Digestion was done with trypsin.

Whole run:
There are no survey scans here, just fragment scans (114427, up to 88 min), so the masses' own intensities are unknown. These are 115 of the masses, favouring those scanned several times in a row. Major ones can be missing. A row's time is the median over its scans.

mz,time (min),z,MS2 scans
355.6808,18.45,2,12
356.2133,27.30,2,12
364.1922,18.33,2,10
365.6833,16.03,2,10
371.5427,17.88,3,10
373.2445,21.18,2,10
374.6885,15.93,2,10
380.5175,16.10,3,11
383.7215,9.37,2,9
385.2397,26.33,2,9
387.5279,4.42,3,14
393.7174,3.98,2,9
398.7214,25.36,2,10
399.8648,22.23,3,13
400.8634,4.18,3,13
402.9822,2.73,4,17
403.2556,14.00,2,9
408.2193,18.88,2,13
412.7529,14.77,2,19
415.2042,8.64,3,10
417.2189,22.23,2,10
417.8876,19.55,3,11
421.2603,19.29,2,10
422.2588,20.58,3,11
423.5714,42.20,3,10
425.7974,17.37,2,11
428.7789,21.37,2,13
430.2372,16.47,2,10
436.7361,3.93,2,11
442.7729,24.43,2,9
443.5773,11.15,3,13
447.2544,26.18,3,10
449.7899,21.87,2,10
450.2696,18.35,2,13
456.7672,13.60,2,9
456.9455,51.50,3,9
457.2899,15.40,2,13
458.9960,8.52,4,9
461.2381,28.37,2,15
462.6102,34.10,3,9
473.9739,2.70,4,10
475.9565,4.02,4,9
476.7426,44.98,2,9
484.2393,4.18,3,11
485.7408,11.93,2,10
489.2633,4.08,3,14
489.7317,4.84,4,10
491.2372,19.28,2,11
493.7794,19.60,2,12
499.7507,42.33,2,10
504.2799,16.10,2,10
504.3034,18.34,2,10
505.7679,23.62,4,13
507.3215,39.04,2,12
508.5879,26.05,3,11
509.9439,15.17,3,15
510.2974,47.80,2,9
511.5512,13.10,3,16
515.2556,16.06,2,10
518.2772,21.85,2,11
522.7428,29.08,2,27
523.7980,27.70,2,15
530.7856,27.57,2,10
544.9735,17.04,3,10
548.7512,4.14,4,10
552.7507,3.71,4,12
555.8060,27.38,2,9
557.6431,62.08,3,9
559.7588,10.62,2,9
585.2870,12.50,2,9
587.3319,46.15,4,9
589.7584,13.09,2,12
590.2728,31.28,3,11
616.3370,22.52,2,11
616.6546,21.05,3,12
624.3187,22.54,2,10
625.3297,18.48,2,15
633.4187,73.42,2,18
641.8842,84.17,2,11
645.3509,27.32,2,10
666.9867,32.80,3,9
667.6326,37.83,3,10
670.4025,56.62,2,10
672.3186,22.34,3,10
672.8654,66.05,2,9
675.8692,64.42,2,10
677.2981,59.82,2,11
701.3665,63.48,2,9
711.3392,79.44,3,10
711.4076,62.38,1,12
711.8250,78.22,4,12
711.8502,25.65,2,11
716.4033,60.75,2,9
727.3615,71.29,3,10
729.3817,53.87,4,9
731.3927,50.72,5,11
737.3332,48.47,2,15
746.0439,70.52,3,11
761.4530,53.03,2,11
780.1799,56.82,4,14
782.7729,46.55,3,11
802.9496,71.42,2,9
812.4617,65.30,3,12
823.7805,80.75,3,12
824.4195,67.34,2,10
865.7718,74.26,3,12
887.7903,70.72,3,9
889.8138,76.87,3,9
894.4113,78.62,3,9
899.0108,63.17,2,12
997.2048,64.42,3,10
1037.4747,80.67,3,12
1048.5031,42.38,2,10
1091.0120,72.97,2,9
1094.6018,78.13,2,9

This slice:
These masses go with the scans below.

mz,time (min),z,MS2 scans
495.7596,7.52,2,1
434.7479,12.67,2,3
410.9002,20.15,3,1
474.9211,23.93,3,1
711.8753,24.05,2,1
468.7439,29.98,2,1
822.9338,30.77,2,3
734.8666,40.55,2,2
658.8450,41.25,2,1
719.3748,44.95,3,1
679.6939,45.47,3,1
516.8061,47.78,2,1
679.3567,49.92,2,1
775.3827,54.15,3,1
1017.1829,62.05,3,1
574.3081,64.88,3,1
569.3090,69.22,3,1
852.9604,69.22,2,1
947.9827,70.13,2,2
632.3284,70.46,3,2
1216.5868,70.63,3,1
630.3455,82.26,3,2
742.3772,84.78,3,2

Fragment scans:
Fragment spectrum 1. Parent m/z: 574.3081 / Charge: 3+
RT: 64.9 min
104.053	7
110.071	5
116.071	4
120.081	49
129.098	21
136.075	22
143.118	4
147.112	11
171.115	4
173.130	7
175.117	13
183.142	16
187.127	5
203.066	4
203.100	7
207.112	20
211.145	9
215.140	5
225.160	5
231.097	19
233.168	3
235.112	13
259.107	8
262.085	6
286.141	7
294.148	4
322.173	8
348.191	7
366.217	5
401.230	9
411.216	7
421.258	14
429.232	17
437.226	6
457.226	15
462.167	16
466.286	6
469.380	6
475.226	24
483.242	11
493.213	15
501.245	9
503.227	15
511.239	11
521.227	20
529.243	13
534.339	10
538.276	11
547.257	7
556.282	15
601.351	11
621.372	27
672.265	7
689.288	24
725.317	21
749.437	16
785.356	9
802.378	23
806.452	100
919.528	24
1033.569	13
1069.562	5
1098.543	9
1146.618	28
Peak identities: y(1) +R (175.117); y(3) +VF (421.258); y(4) +I (534.339); y(5) +S (621.372); y(6) +Q (749.437); y(7) +G (806.452); y(8) +L (919.528); b(2) +M(ox)N (262.085); b(4) +EA (462.167); b(6) +LN (689.288); b(7) +L (802.378); y(6)-H2O²⁺ (366.217); b(6)-NH3 (672.265); b(7)-NH3 (785.356); M immonium (104.053); F immonium (120.081)
Candidates, best first:
1) M(ox)NEALNLLGQSIVFR (99%)

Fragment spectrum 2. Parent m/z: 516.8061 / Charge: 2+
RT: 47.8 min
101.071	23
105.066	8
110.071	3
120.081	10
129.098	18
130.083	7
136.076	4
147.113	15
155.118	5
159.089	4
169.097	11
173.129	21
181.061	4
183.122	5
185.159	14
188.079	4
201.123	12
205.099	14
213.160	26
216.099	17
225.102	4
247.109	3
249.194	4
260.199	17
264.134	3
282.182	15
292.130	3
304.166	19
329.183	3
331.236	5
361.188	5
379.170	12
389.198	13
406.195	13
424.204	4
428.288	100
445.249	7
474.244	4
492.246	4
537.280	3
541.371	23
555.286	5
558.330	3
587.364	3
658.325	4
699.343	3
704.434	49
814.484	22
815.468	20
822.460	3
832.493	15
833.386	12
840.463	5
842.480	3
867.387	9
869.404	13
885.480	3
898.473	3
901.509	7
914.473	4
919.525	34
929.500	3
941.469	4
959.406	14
Peak identities: y(1) +K (147.113); y(2) +L (260.199); y(3) +A (331.236); y(4) +P (428.288); y(5) +L (541.371); y(6) +Y (704.434); y(7) +Q (832.493); y(8) +S (919.525); b(2) +LS (201.123); b(3) +Q (329.183); b(4) +Y (492.246); y(7)-NH3 (815.468); y(8)-H2O (901.509); a(2) (173.129); PA internal (169.097); SQ internal (216.099); QY-CO internal (264.134); LPA internal (282.182); QY internal (292.130); Q immonium (101.071); Y immonium (136.076)
Candidates, best first:
1) LSQYLPALK (99%)

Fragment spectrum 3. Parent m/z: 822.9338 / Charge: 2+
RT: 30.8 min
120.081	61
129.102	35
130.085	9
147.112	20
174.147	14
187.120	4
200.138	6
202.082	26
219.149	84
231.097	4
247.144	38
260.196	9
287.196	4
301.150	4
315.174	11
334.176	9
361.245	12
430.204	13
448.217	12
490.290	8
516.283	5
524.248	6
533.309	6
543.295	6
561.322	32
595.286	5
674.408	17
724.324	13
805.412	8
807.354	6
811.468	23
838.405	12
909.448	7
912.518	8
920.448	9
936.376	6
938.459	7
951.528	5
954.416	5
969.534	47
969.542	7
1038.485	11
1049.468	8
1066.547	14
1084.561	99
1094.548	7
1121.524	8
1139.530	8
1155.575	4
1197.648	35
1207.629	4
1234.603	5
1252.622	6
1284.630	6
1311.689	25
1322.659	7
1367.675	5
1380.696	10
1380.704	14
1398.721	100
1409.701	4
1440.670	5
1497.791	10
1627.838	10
Peak identities: y(1) +K (147.112); y(2) +L (260.196); y(3) +T (361.245); y(4) +E (490.290); y(5) +A (561.322); y(6) +I (674.408); y(7) +H (811.468); y(8) +T (912.518); y(9) +G (969.534); y(11) +ID (1197.648); y(12) +N (1311.689); y(13) +S (1398.721); y(14) +V (1497.791); b(2) +FV (247.144); b(3) +S (334.176); b(4) +N (448.217); b(11) (1155.575); b(12) +E (1284.630); y(1)-H2O (129.102); y(1)-NH3 (130.085); y(9)-H2O (951.528); y(13)-H2O (1380.704); b(4)-H2O (430.204); b(5)-H2O (543.295); a(2) (219.149); SN internal (202.082); ET internal (231.097); VSN internal (301.150); F immonium (120.081)
Candidates, best first:
1) FVSNIDGTHIAETLK (50%)
2) FVSNIDGTHLAETLK (50%)

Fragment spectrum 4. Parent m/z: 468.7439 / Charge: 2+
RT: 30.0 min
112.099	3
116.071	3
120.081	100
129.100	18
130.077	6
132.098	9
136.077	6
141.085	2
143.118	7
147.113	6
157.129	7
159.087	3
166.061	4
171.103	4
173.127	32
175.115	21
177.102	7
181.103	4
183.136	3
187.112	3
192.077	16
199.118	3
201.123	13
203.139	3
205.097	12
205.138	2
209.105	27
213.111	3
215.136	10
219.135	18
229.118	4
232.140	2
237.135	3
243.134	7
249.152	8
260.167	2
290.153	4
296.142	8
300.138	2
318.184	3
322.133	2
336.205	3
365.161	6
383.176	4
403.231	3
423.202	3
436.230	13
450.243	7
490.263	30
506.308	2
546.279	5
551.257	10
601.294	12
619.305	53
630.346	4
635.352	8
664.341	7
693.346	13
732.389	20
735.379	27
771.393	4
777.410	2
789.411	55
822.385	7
Peak identities: y(3) +LDR (403.231); y(4) +S (490.263); y(5) +E (619.305); y(6) +I (732.389); y(7) +G (789.411); b(2) +FG (205.097); b(3) +I (318.184); y(5)-H2O (601.294); y(7)-H2O (771.393); a(2) (177.102); SL-CO internal (173.127); SL internal (201.123); LD internal (229.118); IE internal (243.134); F immonium (120.081)
Candidates, best first:
1) FGIESLDR (99%)

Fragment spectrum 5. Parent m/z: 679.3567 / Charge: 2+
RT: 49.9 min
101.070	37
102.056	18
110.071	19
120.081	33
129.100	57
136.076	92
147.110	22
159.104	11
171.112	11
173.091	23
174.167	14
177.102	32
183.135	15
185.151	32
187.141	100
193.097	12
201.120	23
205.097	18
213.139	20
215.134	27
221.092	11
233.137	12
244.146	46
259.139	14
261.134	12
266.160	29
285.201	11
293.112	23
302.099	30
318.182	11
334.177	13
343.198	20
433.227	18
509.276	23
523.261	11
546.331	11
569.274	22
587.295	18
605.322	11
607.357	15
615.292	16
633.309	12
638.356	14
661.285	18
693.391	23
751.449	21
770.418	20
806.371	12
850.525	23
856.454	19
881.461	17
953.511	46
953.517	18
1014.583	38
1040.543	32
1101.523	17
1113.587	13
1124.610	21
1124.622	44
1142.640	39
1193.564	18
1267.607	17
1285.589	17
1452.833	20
Peak identities: y(5) (546.331); y(6) +F (693.391); y(7) +Y (856.454); y(8) +P (953.511); y(9) +S (1040.543); b(2) +GF (205.097); b(3) +I (318.182); a(2) (177.102); F immonium (120.081); Y immonium (136.076)
Candidates, best first:
1) GFISPYFITNAK (90%)

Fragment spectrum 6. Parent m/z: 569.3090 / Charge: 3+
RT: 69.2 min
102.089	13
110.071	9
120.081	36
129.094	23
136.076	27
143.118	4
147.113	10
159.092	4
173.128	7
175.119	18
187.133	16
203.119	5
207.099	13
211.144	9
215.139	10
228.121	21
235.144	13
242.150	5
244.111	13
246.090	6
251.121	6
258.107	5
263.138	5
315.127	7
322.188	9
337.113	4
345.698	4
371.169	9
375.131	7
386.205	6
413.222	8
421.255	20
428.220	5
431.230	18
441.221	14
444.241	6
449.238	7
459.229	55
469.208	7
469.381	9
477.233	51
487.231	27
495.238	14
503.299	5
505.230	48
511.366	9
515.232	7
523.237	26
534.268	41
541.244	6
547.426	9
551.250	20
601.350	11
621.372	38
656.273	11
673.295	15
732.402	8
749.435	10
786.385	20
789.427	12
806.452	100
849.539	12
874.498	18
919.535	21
Peak identities: y(1) +R (175.119); y(2) +F (322.188); y(3) +V (421.255); y(5) +SI (621.372); y(6) +Q (749.435); y(7) +G (806.452); y(8) +L (919.535); b(2) +MN (246.090); b(3) +E (375.131); b(6) +ALN (673.295); b(7) +L (786.385); y(6)-NH3 (732.402); y(7)-NH3 (789.427); b(5)-H2O (541.244); b(6)-NH3 (656.273); NEA internal (315.127); LGQS internal (386.205); F immonium (120.081)
Candidates, best first:
1) MNEALNLLGQSIVFR isolated at M+1 (99%)

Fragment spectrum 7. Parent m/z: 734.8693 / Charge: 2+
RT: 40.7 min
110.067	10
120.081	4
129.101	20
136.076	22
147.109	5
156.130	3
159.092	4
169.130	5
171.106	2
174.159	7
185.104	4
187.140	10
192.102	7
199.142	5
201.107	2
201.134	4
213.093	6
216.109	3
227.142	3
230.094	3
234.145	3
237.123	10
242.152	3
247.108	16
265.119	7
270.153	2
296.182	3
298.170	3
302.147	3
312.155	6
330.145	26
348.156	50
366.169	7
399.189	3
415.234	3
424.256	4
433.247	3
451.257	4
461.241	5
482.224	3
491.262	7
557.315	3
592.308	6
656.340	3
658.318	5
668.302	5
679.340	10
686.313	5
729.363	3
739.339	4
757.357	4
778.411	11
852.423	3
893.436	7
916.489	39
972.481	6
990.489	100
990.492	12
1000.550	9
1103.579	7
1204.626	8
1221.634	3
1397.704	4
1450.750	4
Peak identities: y(2) +SK (234.145); y(4) +WA (491.262); y(5) +T (592.308); y(6) +S (679.340); y(7) +V (778.411); y(8) +D (893.436); y(9) +P (990.489); y(10) +I (1103.579); y(11) +T (1204.626); b(2) +YT (265.119); b(3) +T (366.169); y(9)-H2O (972.481); b(2)-H2O (247.108); b(3)-H2O (348.156); b(4)-H2O (461.241); a(2) (237.123); PDV internal (312.155); PDVS internal (399.189); PDVSTW internal (686.313); Y immonium (136.076); W immonium (159.092)
Candidates, best first:
1) YTTIPDVSTWASK (99%)

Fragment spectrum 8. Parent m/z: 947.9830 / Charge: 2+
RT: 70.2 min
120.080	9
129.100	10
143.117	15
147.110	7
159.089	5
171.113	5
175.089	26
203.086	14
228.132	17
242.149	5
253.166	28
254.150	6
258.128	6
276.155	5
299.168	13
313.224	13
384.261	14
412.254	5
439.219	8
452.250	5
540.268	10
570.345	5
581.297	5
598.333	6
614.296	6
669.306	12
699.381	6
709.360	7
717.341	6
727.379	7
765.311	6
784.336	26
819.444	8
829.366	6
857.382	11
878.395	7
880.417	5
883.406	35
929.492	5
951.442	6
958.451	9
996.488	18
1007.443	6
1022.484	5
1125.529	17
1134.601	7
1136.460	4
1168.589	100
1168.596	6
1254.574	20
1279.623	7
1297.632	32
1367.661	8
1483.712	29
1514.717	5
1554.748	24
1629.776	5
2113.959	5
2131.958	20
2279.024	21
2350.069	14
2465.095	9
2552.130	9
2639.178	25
Peak identities: y(4) (452.250); y(5) +E (581.297); y(8) +TFE (958.451); y(10) +PL (1168.589); y(11) +E (1297.632); y(12) +W (1483.712); y(13) +A (1554.748); b(2) +GL (171.113); b(3) +G (228.132); b(5) +IA (412.254); b(6) +W (598.333); b(7) +E (727.379); y(11)-H2O (1279.623); b(7)-H2O (709.360); a(2) (143.117); a(5) (384.261); a(7) (699.381); GIA internal (242.149); PLTFEE internal (717.341); F immonium (120.080); W immonium (159.089)
Candidates, best first:
1) GLGIAWEPLTFEEYAAK (99%)
Probable co-eluting peptide: AMSSDAFGSDDKDFLEEIVDETYEK (3+), giving b(2) (203.086); y(2) (276.155); y(3) (439.219); y(4) (540.268); y(5) (669.306); y(6) (784.336); y(7) (883.406); y(8) (996.488); y(9) (1125.529); y(10) (1254.574); y(11) (1367.661); y(12) (1514.717); y(18) (2131.958); y(19) (2279.024); y(20) (2350.069); y(21) (2465.095); y(22) (2552.130)

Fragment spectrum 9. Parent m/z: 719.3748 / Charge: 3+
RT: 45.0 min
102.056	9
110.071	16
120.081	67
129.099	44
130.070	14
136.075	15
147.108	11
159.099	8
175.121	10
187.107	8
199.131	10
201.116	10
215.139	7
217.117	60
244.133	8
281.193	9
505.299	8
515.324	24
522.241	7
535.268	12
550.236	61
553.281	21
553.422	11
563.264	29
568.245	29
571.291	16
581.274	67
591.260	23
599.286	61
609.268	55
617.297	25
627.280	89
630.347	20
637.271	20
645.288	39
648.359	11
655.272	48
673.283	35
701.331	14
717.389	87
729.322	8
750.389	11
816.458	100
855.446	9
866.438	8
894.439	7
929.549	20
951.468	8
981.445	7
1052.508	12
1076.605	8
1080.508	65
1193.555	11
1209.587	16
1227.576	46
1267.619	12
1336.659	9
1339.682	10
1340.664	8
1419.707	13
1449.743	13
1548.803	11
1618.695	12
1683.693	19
Peak identities: y(1) +R (175.121); y(4) +LNL (515.324); y(5) +D (630.347); y(6) +S (717.389); y(7) +V (816.458); y(8) +I (929.549); y(9) +F (1076.605); b(7) (750.389); b(9) +GS (894.439); b(10) +G (951.468); b(11) +E (1080.508); b(12) +F (1227.576); b(13) +I (1340.664); b(12)-H2O (1209.587); a(11) (1052.508); E immonium (102.056); H immonium (110.071); F immonium (120.081)
Candidates, best first:
1) VGNTQHLGSGEFIVSDLNLR (99%)

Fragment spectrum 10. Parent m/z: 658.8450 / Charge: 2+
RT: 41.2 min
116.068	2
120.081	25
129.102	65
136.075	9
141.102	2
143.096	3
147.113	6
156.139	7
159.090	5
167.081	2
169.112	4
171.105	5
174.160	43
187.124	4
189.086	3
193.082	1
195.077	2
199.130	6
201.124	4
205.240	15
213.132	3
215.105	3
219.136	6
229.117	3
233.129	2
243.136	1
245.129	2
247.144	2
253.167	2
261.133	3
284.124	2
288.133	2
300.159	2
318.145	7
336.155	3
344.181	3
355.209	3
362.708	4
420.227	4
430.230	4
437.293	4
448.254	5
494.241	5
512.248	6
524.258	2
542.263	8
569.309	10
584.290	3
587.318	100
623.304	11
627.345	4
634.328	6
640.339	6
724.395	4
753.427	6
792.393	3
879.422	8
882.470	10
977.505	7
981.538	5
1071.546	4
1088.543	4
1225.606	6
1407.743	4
Peak identities: y(1) +K (147.113); y(3) +HA (355.209); y(5) +VD (569.309); y(7) +AL (753.427); y(8) +E (882.470); y(9) +V (981.538); b(2) +ST (189.086); b(3) +F (336.155); y(1)-H2O (129.102); y(2)-NH3 (201.124); b(3)-H2O (318.145); F immonium (120.081)
Candidates, best first:
1) STFVEALVDHAK (90%)

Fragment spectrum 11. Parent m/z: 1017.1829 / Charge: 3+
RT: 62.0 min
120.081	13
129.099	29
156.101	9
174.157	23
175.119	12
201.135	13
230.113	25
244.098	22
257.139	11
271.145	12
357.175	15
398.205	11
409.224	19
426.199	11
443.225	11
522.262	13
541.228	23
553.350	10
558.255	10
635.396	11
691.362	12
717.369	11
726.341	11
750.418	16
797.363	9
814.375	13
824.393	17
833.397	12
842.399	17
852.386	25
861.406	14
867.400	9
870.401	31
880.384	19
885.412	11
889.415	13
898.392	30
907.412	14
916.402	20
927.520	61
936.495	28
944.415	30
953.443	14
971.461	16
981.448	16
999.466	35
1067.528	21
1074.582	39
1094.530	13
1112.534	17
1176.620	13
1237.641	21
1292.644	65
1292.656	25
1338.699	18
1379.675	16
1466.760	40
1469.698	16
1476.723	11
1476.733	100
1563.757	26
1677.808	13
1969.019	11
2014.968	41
Peak identities: y(6) (717.369); y(8) +PI (927.520); y(9) +F (1074.582); y(10) +Y (1237.641); y(11) +T (1338.699); y(13) +GA (1466.760); b(2) +QT (230.113); b(4) +NV (443.225); b(8) (814.375); b(9) +A (885.412); b(11) +GG (999.466); b(12) +I (1112.534); b(15) +TQQ (1469.698); b(4)-NH3 (426.199); b(9)-H2O (867.400); b(11)-H2O (981.448); b(12)-H2O (1094.530); a(11) (971.461); F immonium (120.081)
Candidates, best first:
1) QTNVQGGEAGGITQQIGATYFPIEAIEQK isolated at M+1 (90%)

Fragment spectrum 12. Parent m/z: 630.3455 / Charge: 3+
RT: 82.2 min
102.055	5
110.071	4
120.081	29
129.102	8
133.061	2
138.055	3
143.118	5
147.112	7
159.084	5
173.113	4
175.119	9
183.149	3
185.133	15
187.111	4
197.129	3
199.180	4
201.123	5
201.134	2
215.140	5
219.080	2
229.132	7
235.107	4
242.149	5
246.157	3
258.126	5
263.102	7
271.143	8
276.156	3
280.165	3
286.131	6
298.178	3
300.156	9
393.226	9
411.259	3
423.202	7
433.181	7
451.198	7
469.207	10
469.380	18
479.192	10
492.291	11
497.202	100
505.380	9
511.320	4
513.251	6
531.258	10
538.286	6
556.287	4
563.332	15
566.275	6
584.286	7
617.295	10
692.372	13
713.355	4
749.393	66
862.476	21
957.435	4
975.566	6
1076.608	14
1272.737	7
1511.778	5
Peak identities: y(1) +R (175.119); y(2) +A (246.157); y(3) +F (393.226); y(4) +V (492.291); y(5) +A (563.332); y(6) +E (692.372); y(7) +G (749.393); y(8) +I (862.476); y(9) +L (975.566); y(10) +T (1076.608); y(12) +PV (1272.737); b(3) +ALD (300.156); b(6) +LGM(ox) (617.295); y(2)-NH3 (229.132); PVT-H2O internal (280.165); PVT internal (298.178); PVTL internal (411.259); E immonium (102.055); F immonium (120.081)
Candidates, best first:
1) ALDLGM(ox)PVTLIGEAVFAR (99%)

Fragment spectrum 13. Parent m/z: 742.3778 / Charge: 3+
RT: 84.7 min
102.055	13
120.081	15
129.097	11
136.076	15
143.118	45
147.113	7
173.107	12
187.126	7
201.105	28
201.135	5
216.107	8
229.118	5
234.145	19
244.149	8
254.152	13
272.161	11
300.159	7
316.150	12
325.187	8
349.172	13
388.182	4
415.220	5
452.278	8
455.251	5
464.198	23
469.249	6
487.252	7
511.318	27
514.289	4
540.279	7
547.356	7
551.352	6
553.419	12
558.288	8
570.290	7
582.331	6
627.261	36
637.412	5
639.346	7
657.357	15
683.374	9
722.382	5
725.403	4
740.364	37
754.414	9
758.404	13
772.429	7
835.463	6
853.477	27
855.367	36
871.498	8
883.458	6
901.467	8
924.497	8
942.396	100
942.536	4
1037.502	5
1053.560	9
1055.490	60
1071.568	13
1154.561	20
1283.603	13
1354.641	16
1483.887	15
Peak identities: y(1) +K (147.113); y(2) +S (234.145); y(3) +D (349.172); y(4) +D (464.198); y(5) +Y (627.261); y(7) +DL (855.367); y(8) +S (942.396); y(9) +I (1055.490); y(10) +V (1154.561); y(11) +E (1283.603); y(12) +A (1354.641); b(3) +AVT (272.161); b(6) +ASQ (558.288); b(7) +V (657.357); b(8) +T (758.404); b(9) +I (871.498); b(10) +A (942.536); b(11) +E (1071.568); b(3)-H2O (254.152); b(4)-H2O (325.187); b(6)-H2O (540.279); b(7)-H2O (639.346); b(9)-H2O (853.477); b(11)-H2O (1053.560); a(2) (143.118); EV internal (229.118); ISD internal (316.150); TASQ internal (388.182); TIAE internal (415.220); E immonium (102.055); Y immonium (136.076)
Candidates, best first:
1) AVTASQVTIAEVISDLYDDSK (99%)

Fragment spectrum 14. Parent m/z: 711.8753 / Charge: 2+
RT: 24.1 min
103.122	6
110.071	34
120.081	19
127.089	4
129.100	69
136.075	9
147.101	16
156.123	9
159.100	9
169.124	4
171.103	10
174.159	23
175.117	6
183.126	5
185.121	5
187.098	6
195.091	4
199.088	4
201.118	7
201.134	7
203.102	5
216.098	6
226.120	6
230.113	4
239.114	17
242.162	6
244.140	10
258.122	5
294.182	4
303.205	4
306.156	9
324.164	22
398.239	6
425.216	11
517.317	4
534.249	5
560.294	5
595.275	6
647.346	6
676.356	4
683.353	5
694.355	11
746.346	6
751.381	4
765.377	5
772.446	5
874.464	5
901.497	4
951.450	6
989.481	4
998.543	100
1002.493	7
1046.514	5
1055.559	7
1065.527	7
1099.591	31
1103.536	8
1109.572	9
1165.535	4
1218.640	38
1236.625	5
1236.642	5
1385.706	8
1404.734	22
Peak identities: y(1) +R (175.117); y(4) +WAQ (560.294); y(6) +VL (772.446); y(7) +E (901.497); y(8) +P (998.543); y(9) +T (1099.591); y(10) +H (1236.642); b(3) +SVH (324.164); b(4) +T (425.216); y(10)-H2O (1218.640); b(3)-H2O (306.156); H immonium (110.071)
Candidates, best first:
1) SVHTPEVLWAQR (99%)

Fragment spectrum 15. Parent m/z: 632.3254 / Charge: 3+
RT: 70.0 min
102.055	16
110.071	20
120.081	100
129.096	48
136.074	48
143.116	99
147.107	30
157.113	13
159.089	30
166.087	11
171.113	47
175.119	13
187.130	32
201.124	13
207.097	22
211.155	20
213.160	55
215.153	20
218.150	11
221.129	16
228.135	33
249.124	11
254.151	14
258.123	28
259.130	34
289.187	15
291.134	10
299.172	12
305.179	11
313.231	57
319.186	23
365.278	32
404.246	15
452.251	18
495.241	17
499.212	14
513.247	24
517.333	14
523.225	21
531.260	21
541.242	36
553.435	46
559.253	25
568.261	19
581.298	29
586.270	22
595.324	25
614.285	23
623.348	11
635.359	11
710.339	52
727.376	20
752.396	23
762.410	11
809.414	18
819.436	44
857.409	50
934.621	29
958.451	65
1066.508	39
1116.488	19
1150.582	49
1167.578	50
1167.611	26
The same neutral mass as scan 8, in a different charge state and at about the same time. Shared peaks include that scan's b(2), b(3), b(7), y(4), y(5) and y(8).
Peak identities: y(2) +AK (218.150); y(3) +A (289.187); y(4) +Y (452.251); y(5) +E (581.298); y(6) +E (710.339); y(7) +F (857.409); y(8) +T (958.451); b(2) +GL (171.113); b(3) +G (228.135); b(7) (727.376); y(2)-NH3 (201.124); y(10)-H2O (1150.582); b(11)-H2O (1167.611); a(2) (143.116); E immonium (102.055); F immonium (120.081); Y immonium (136.074)
Candidates, best first:
1) GLGIAWEPLTFEEYAAK (99%)

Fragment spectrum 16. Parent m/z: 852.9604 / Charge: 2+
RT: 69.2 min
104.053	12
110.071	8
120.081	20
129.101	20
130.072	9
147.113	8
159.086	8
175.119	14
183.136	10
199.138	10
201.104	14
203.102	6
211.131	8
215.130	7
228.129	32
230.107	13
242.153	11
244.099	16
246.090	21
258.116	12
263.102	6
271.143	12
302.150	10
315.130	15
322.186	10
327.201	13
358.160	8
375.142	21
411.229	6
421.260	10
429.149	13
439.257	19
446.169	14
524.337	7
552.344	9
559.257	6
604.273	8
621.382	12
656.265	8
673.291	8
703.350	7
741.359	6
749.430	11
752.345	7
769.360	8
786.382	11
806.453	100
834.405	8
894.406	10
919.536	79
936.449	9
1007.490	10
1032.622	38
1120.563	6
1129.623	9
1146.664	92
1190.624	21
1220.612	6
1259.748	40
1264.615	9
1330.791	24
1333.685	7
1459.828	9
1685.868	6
Compared with scan 1, this peptide measures about 16.00 Da lighter. The peaks in common include that scan's y(1), y(3), y(6), y(7) and y(8). Moved by the same mass: scan 1's b(2) to 246.090, b(4) to 446.169, b(7) to 786.382.
Peak identities: y(1) +R (175.119); y(2) +F (322.186); y(3) +V (421.260); y(6) +QSI (749.430); y(7) +G (806.453); y(8) +L (919.536); y(9) +L (1032.622); y(10) +N (1146.664); y(11) +L (1259.748); y(12) +A (1330.791); y(13) +E (1459.828); b(2) +MN (246.090); b(4) +EA (446.169); b(5) +L (559.257); b(7) +NL (786.382); b(6)-NH3 (656.265); b(7)-NH3 (769.360); NEA internal (315.130); M immonium (104.053); F immonium (120.081)
Candidates, best first:
1) MNEALNLLGQSIVFR (99%)

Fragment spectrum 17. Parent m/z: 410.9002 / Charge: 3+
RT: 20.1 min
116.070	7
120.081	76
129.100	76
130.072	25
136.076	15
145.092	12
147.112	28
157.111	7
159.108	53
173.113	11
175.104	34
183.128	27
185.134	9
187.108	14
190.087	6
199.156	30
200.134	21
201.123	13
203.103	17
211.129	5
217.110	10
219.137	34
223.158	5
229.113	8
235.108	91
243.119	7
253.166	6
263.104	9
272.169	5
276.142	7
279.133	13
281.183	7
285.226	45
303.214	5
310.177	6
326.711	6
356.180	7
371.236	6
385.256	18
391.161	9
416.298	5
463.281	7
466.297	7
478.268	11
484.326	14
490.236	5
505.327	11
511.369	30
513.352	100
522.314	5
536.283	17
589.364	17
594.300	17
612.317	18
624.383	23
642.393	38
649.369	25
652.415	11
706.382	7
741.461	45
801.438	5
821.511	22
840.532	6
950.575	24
Peak identities: y(1) +K (147.112); y(2) +R (303.214); y(3) +I (416.298); y(4) +P (513.352); y(5) +E (642.393); y(6) +V (741.461); y(6)²⁺ (371.236); y(7) +V (840.532); b(2) +DF (263.104); b(3) +Q (391.161); b(4) +V (490.236); y(5)-H2O (624.383); y(8)-H2O (950.575); a(2) (235.108); F immonium (120.081)
Candidates, best first:
1) DFQVVEPIRK (99%)

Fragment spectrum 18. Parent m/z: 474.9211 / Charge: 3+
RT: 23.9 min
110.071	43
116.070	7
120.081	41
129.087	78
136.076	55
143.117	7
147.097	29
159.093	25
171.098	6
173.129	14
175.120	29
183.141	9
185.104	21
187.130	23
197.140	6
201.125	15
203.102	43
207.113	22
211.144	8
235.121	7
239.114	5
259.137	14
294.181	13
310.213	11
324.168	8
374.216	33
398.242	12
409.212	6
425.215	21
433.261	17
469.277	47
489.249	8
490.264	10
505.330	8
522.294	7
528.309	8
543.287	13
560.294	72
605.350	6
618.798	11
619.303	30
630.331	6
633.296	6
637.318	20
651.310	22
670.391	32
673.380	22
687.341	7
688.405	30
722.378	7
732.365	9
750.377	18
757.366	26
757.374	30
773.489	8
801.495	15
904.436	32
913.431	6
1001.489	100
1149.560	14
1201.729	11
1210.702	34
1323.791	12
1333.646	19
The same neutral mass as scan 14, at another charge and at about the same time. Recurring here: that scan's b(3), b(4), y(1) and y(4).
Peak identities: y(1) +R (175.120); y(3) +AQ (374.216); y(4) +W (560.294); y(5) +L (673.380); b(3) +SVH (324.168); b(4) +T (425.215); b(6) +PE (651.310); b(7) +V (750.377); b(6)-H2O (633.296); b(7)-H2O (732.365); H immonium (110.071); W immonium (159.093)
Candidates, best first:
1) SVHTPEVLWAQR (99%)

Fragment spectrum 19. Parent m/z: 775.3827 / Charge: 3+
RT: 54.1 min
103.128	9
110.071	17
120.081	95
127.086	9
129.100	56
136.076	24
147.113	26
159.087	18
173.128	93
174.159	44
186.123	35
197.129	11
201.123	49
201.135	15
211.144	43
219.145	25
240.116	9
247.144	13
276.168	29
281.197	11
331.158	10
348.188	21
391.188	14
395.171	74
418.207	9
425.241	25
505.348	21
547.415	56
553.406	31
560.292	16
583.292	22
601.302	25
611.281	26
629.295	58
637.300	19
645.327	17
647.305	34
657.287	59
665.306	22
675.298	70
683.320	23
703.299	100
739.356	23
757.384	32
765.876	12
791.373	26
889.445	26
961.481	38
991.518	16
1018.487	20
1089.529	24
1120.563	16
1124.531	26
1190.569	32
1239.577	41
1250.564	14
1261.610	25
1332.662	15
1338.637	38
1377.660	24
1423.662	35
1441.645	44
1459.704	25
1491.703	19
Peak identities: y(1) +K (147.113); y(4) +EHF (560.292); y(7) +SLE (889.445); y(8) +E (1018.487); y(9) +A (1089.529); y(10) +T (1190.569); y(11) +A (1261.610); y(13) +TE (1491.703); b(2) +SI (201.123); b(3) +F (348.188); b(6)-H2O (601.302); a(2) (173.128); H immonium (110.071); F immonium (120.081)
Candidates, best first:
1) SIFVGN(deam)ITTEATAESLEEHFK (60%)
2) SIFVGNITTEATAESLEEHFK isolated at M+1 (30%)

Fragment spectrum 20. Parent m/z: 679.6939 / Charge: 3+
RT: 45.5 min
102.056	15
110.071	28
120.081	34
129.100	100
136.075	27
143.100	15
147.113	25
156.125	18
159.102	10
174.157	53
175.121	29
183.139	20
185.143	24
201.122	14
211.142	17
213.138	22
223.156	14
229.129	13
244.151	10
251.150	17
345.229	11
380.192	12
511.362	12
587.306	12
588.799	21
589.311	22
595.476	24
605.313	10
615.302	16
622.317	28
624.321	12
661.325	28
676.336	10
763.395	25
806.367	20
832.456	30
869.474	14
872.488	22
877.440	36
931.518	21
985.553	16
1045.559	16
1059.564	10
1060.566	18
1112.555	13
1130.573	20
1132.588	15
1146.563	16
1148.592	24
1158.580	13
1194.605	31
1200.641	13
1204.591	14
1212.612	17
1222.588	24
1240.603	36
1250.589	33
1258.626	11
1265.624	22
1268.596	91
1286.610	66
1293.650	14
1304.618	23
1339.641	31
Peak identities: y(1) +R (175.121); y(7) (763.395); y(8) +N (877.440); b(3) +ELH (380.192); b(5) +LE (622.317); b(7) +PL (832.456); b(8) +V (931.518); b(9) +E (1060.566); a(1) (102.056); H immonium (110.071)
Candidates, best first:
1) ELHLEPLVEVNSSAELTR isolated at M+1 (90%)

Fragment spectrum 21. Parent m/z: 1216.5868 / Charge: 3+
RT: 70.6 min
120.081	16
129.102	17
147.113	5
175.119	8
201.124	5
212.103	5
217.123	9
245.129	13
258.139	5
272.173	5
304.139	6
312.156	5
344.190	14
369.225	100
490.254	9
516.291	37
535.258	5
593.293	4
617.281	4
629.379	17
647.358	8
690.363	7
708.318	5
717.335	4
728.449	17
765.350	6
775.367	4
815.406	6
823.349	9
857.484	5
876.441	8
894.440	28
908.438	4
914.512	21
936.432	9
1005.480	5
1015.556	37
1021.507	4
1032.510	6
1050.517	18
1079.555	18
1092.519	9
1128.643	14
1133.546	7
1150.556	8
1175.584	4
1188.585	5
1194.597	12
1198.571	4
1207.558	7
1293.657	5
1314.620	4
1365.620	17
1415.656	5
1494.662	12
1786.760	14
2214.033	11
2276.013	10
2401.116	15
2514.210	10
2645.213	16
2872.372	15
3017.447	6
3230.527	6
Peak identities: y(1) +K (147.113); y(4) +EQM (535.258); y(7) +PYV (894.440); y(9) +GK (1079.555); y(10) +D (1194.597); y(11) +V (1293.657); y(19)²⁺ (1050.517); y(21) +WD (2401.116); y(22) +L (2514.210); y(23) +M (2645.213); y(26) +GGI (2872.372); y(29) +PNF (3230.527); b(2) +IS (201.124); b(7) (775.367); b(11) (1133.546); y(1)-H2O (129.102); y(7)-H2O (876.441); y(23)-NH3²⁺ (1314.620); b(3)-H2O (312.156); b(13)-NH3 (1415.656); F immonium (120.081)
Candidates, best first:
1) ISESPNFGGIMLWDASQGFTNTVDGKPYVEQMK isolated at M+1 (90%)

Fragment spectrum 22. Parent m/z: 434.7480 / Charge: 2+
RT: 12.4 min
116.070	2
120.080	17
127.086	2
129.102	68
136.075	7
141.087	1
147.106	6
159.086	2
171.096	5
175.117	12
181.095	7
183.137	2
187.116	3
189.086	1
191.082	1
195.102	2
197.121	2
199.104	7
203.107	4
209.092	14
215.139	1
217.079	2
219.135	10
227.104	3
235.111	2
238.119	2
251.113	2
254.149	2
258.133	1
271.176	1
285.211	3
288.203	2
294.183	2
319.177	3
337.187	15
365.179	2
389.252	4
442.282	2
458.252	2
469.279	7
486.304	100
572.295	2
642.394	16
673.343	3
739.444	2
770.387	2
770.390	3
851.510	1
Peak identities: y(1) +R (175.117); y(2) +I (288.203); y(3) +T (389.252); y(4) +P (486.304); y(6) +GV (642.394); y(7) +P (739.444); b(2) +EP (227.104); y(2)-NH3 (271.176); y(4)-NH3 (469.279); b(2)-H2O (209.092); b(4)-H2O (365.179); a(2) (199.104); TI internal (215.139); PGV internal (254.149)
Candidates, best first:
1) EPGVPTIR (99%)

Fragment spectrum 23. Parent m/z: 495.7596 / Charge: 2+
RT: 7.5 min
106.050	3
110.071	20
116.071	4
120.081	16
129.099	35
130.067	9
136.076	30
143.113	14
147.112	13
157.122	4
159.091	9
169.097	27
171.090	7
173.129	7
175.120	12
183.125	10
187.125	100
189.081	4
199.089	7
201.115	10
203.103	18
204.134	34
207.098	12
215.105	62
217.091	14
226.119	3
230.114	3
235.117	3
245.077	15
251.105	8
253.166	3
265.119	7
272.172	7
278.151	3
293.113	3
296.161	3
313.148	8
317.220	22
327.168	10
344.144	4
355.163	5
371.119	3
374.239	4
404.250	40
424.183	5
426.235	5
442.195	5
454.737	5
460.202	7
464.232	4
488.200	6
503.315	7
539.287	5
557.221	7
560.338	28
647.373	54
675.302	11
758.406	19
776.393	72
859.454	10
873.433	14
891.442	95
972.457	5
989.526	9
Peak identities: y(1) +K (147.112); y(2) +G (204.134); y(3) +I (317.220); y(4) +S (404.250); y(5) +V (503.315); y(6) +G (560.338); y(7) +S (647.373); y(9) +DE (891.442); b(2) +VD (215.105); b(3) +E (344.144); b(5) +SG (488.200); y(8)-H2O (758.406); y(9)-H2O (873.433); a(5) (460.202)
Candidates, best first:
1) VDESGVSIGK (99%)

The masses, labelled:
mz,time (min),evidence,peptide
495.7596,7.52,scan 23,VDESGVSIGK
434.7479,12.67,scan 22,EPGVPTIR
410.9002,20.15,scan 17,DFQVVEPIRK
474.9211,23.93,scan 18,SVHTPEVLWAQR
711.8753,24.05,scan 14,SVHTPEVLWAQR
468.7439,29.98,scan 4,FGIESLDR
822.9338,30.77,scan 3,FVSNIDGTHIAETLK (I or L uncertain)
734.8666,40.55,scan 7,YTTIPDVSTWASK
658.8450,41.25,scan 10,STFVEALVDHAK
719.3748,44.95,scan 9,VGNTQHLGSGEFIVSDLNLR
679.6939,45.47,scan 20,ELHLEPLVEVNSSAELTR isolated at M+1
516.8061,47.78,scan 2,LSQYLPALK
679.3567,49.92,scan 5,GFISPYFITNAK
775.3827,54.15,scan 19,SIFVGN(deam)ITTEATAESLEEHFK (uncertain)
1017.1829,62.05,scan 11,QTNVQGGEAGGITQQIGATYFPIEAIEQK isolated at M+1
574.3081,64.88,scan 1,M(ox)NEALNLLGQSIVFR
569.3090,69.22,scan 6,MNEALNLLGQSIVFR isolated at M+1
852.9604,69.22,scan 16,MNEALNLLGQSIVFR
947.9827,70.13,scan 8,GLGIAWEPLTFEEYAAK
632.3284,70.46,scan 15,GLGIAWEPLTFEEYAAK
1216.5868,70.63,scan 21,ISESPNFGGIMLWDASQGFTNTVDGKPYVEQMK isolated at M+1
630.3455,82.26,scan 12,ALDLGM(ox)PVTLIGEAVFAR
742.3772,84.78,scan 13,AVTASQVTIAEVISDLYDDSK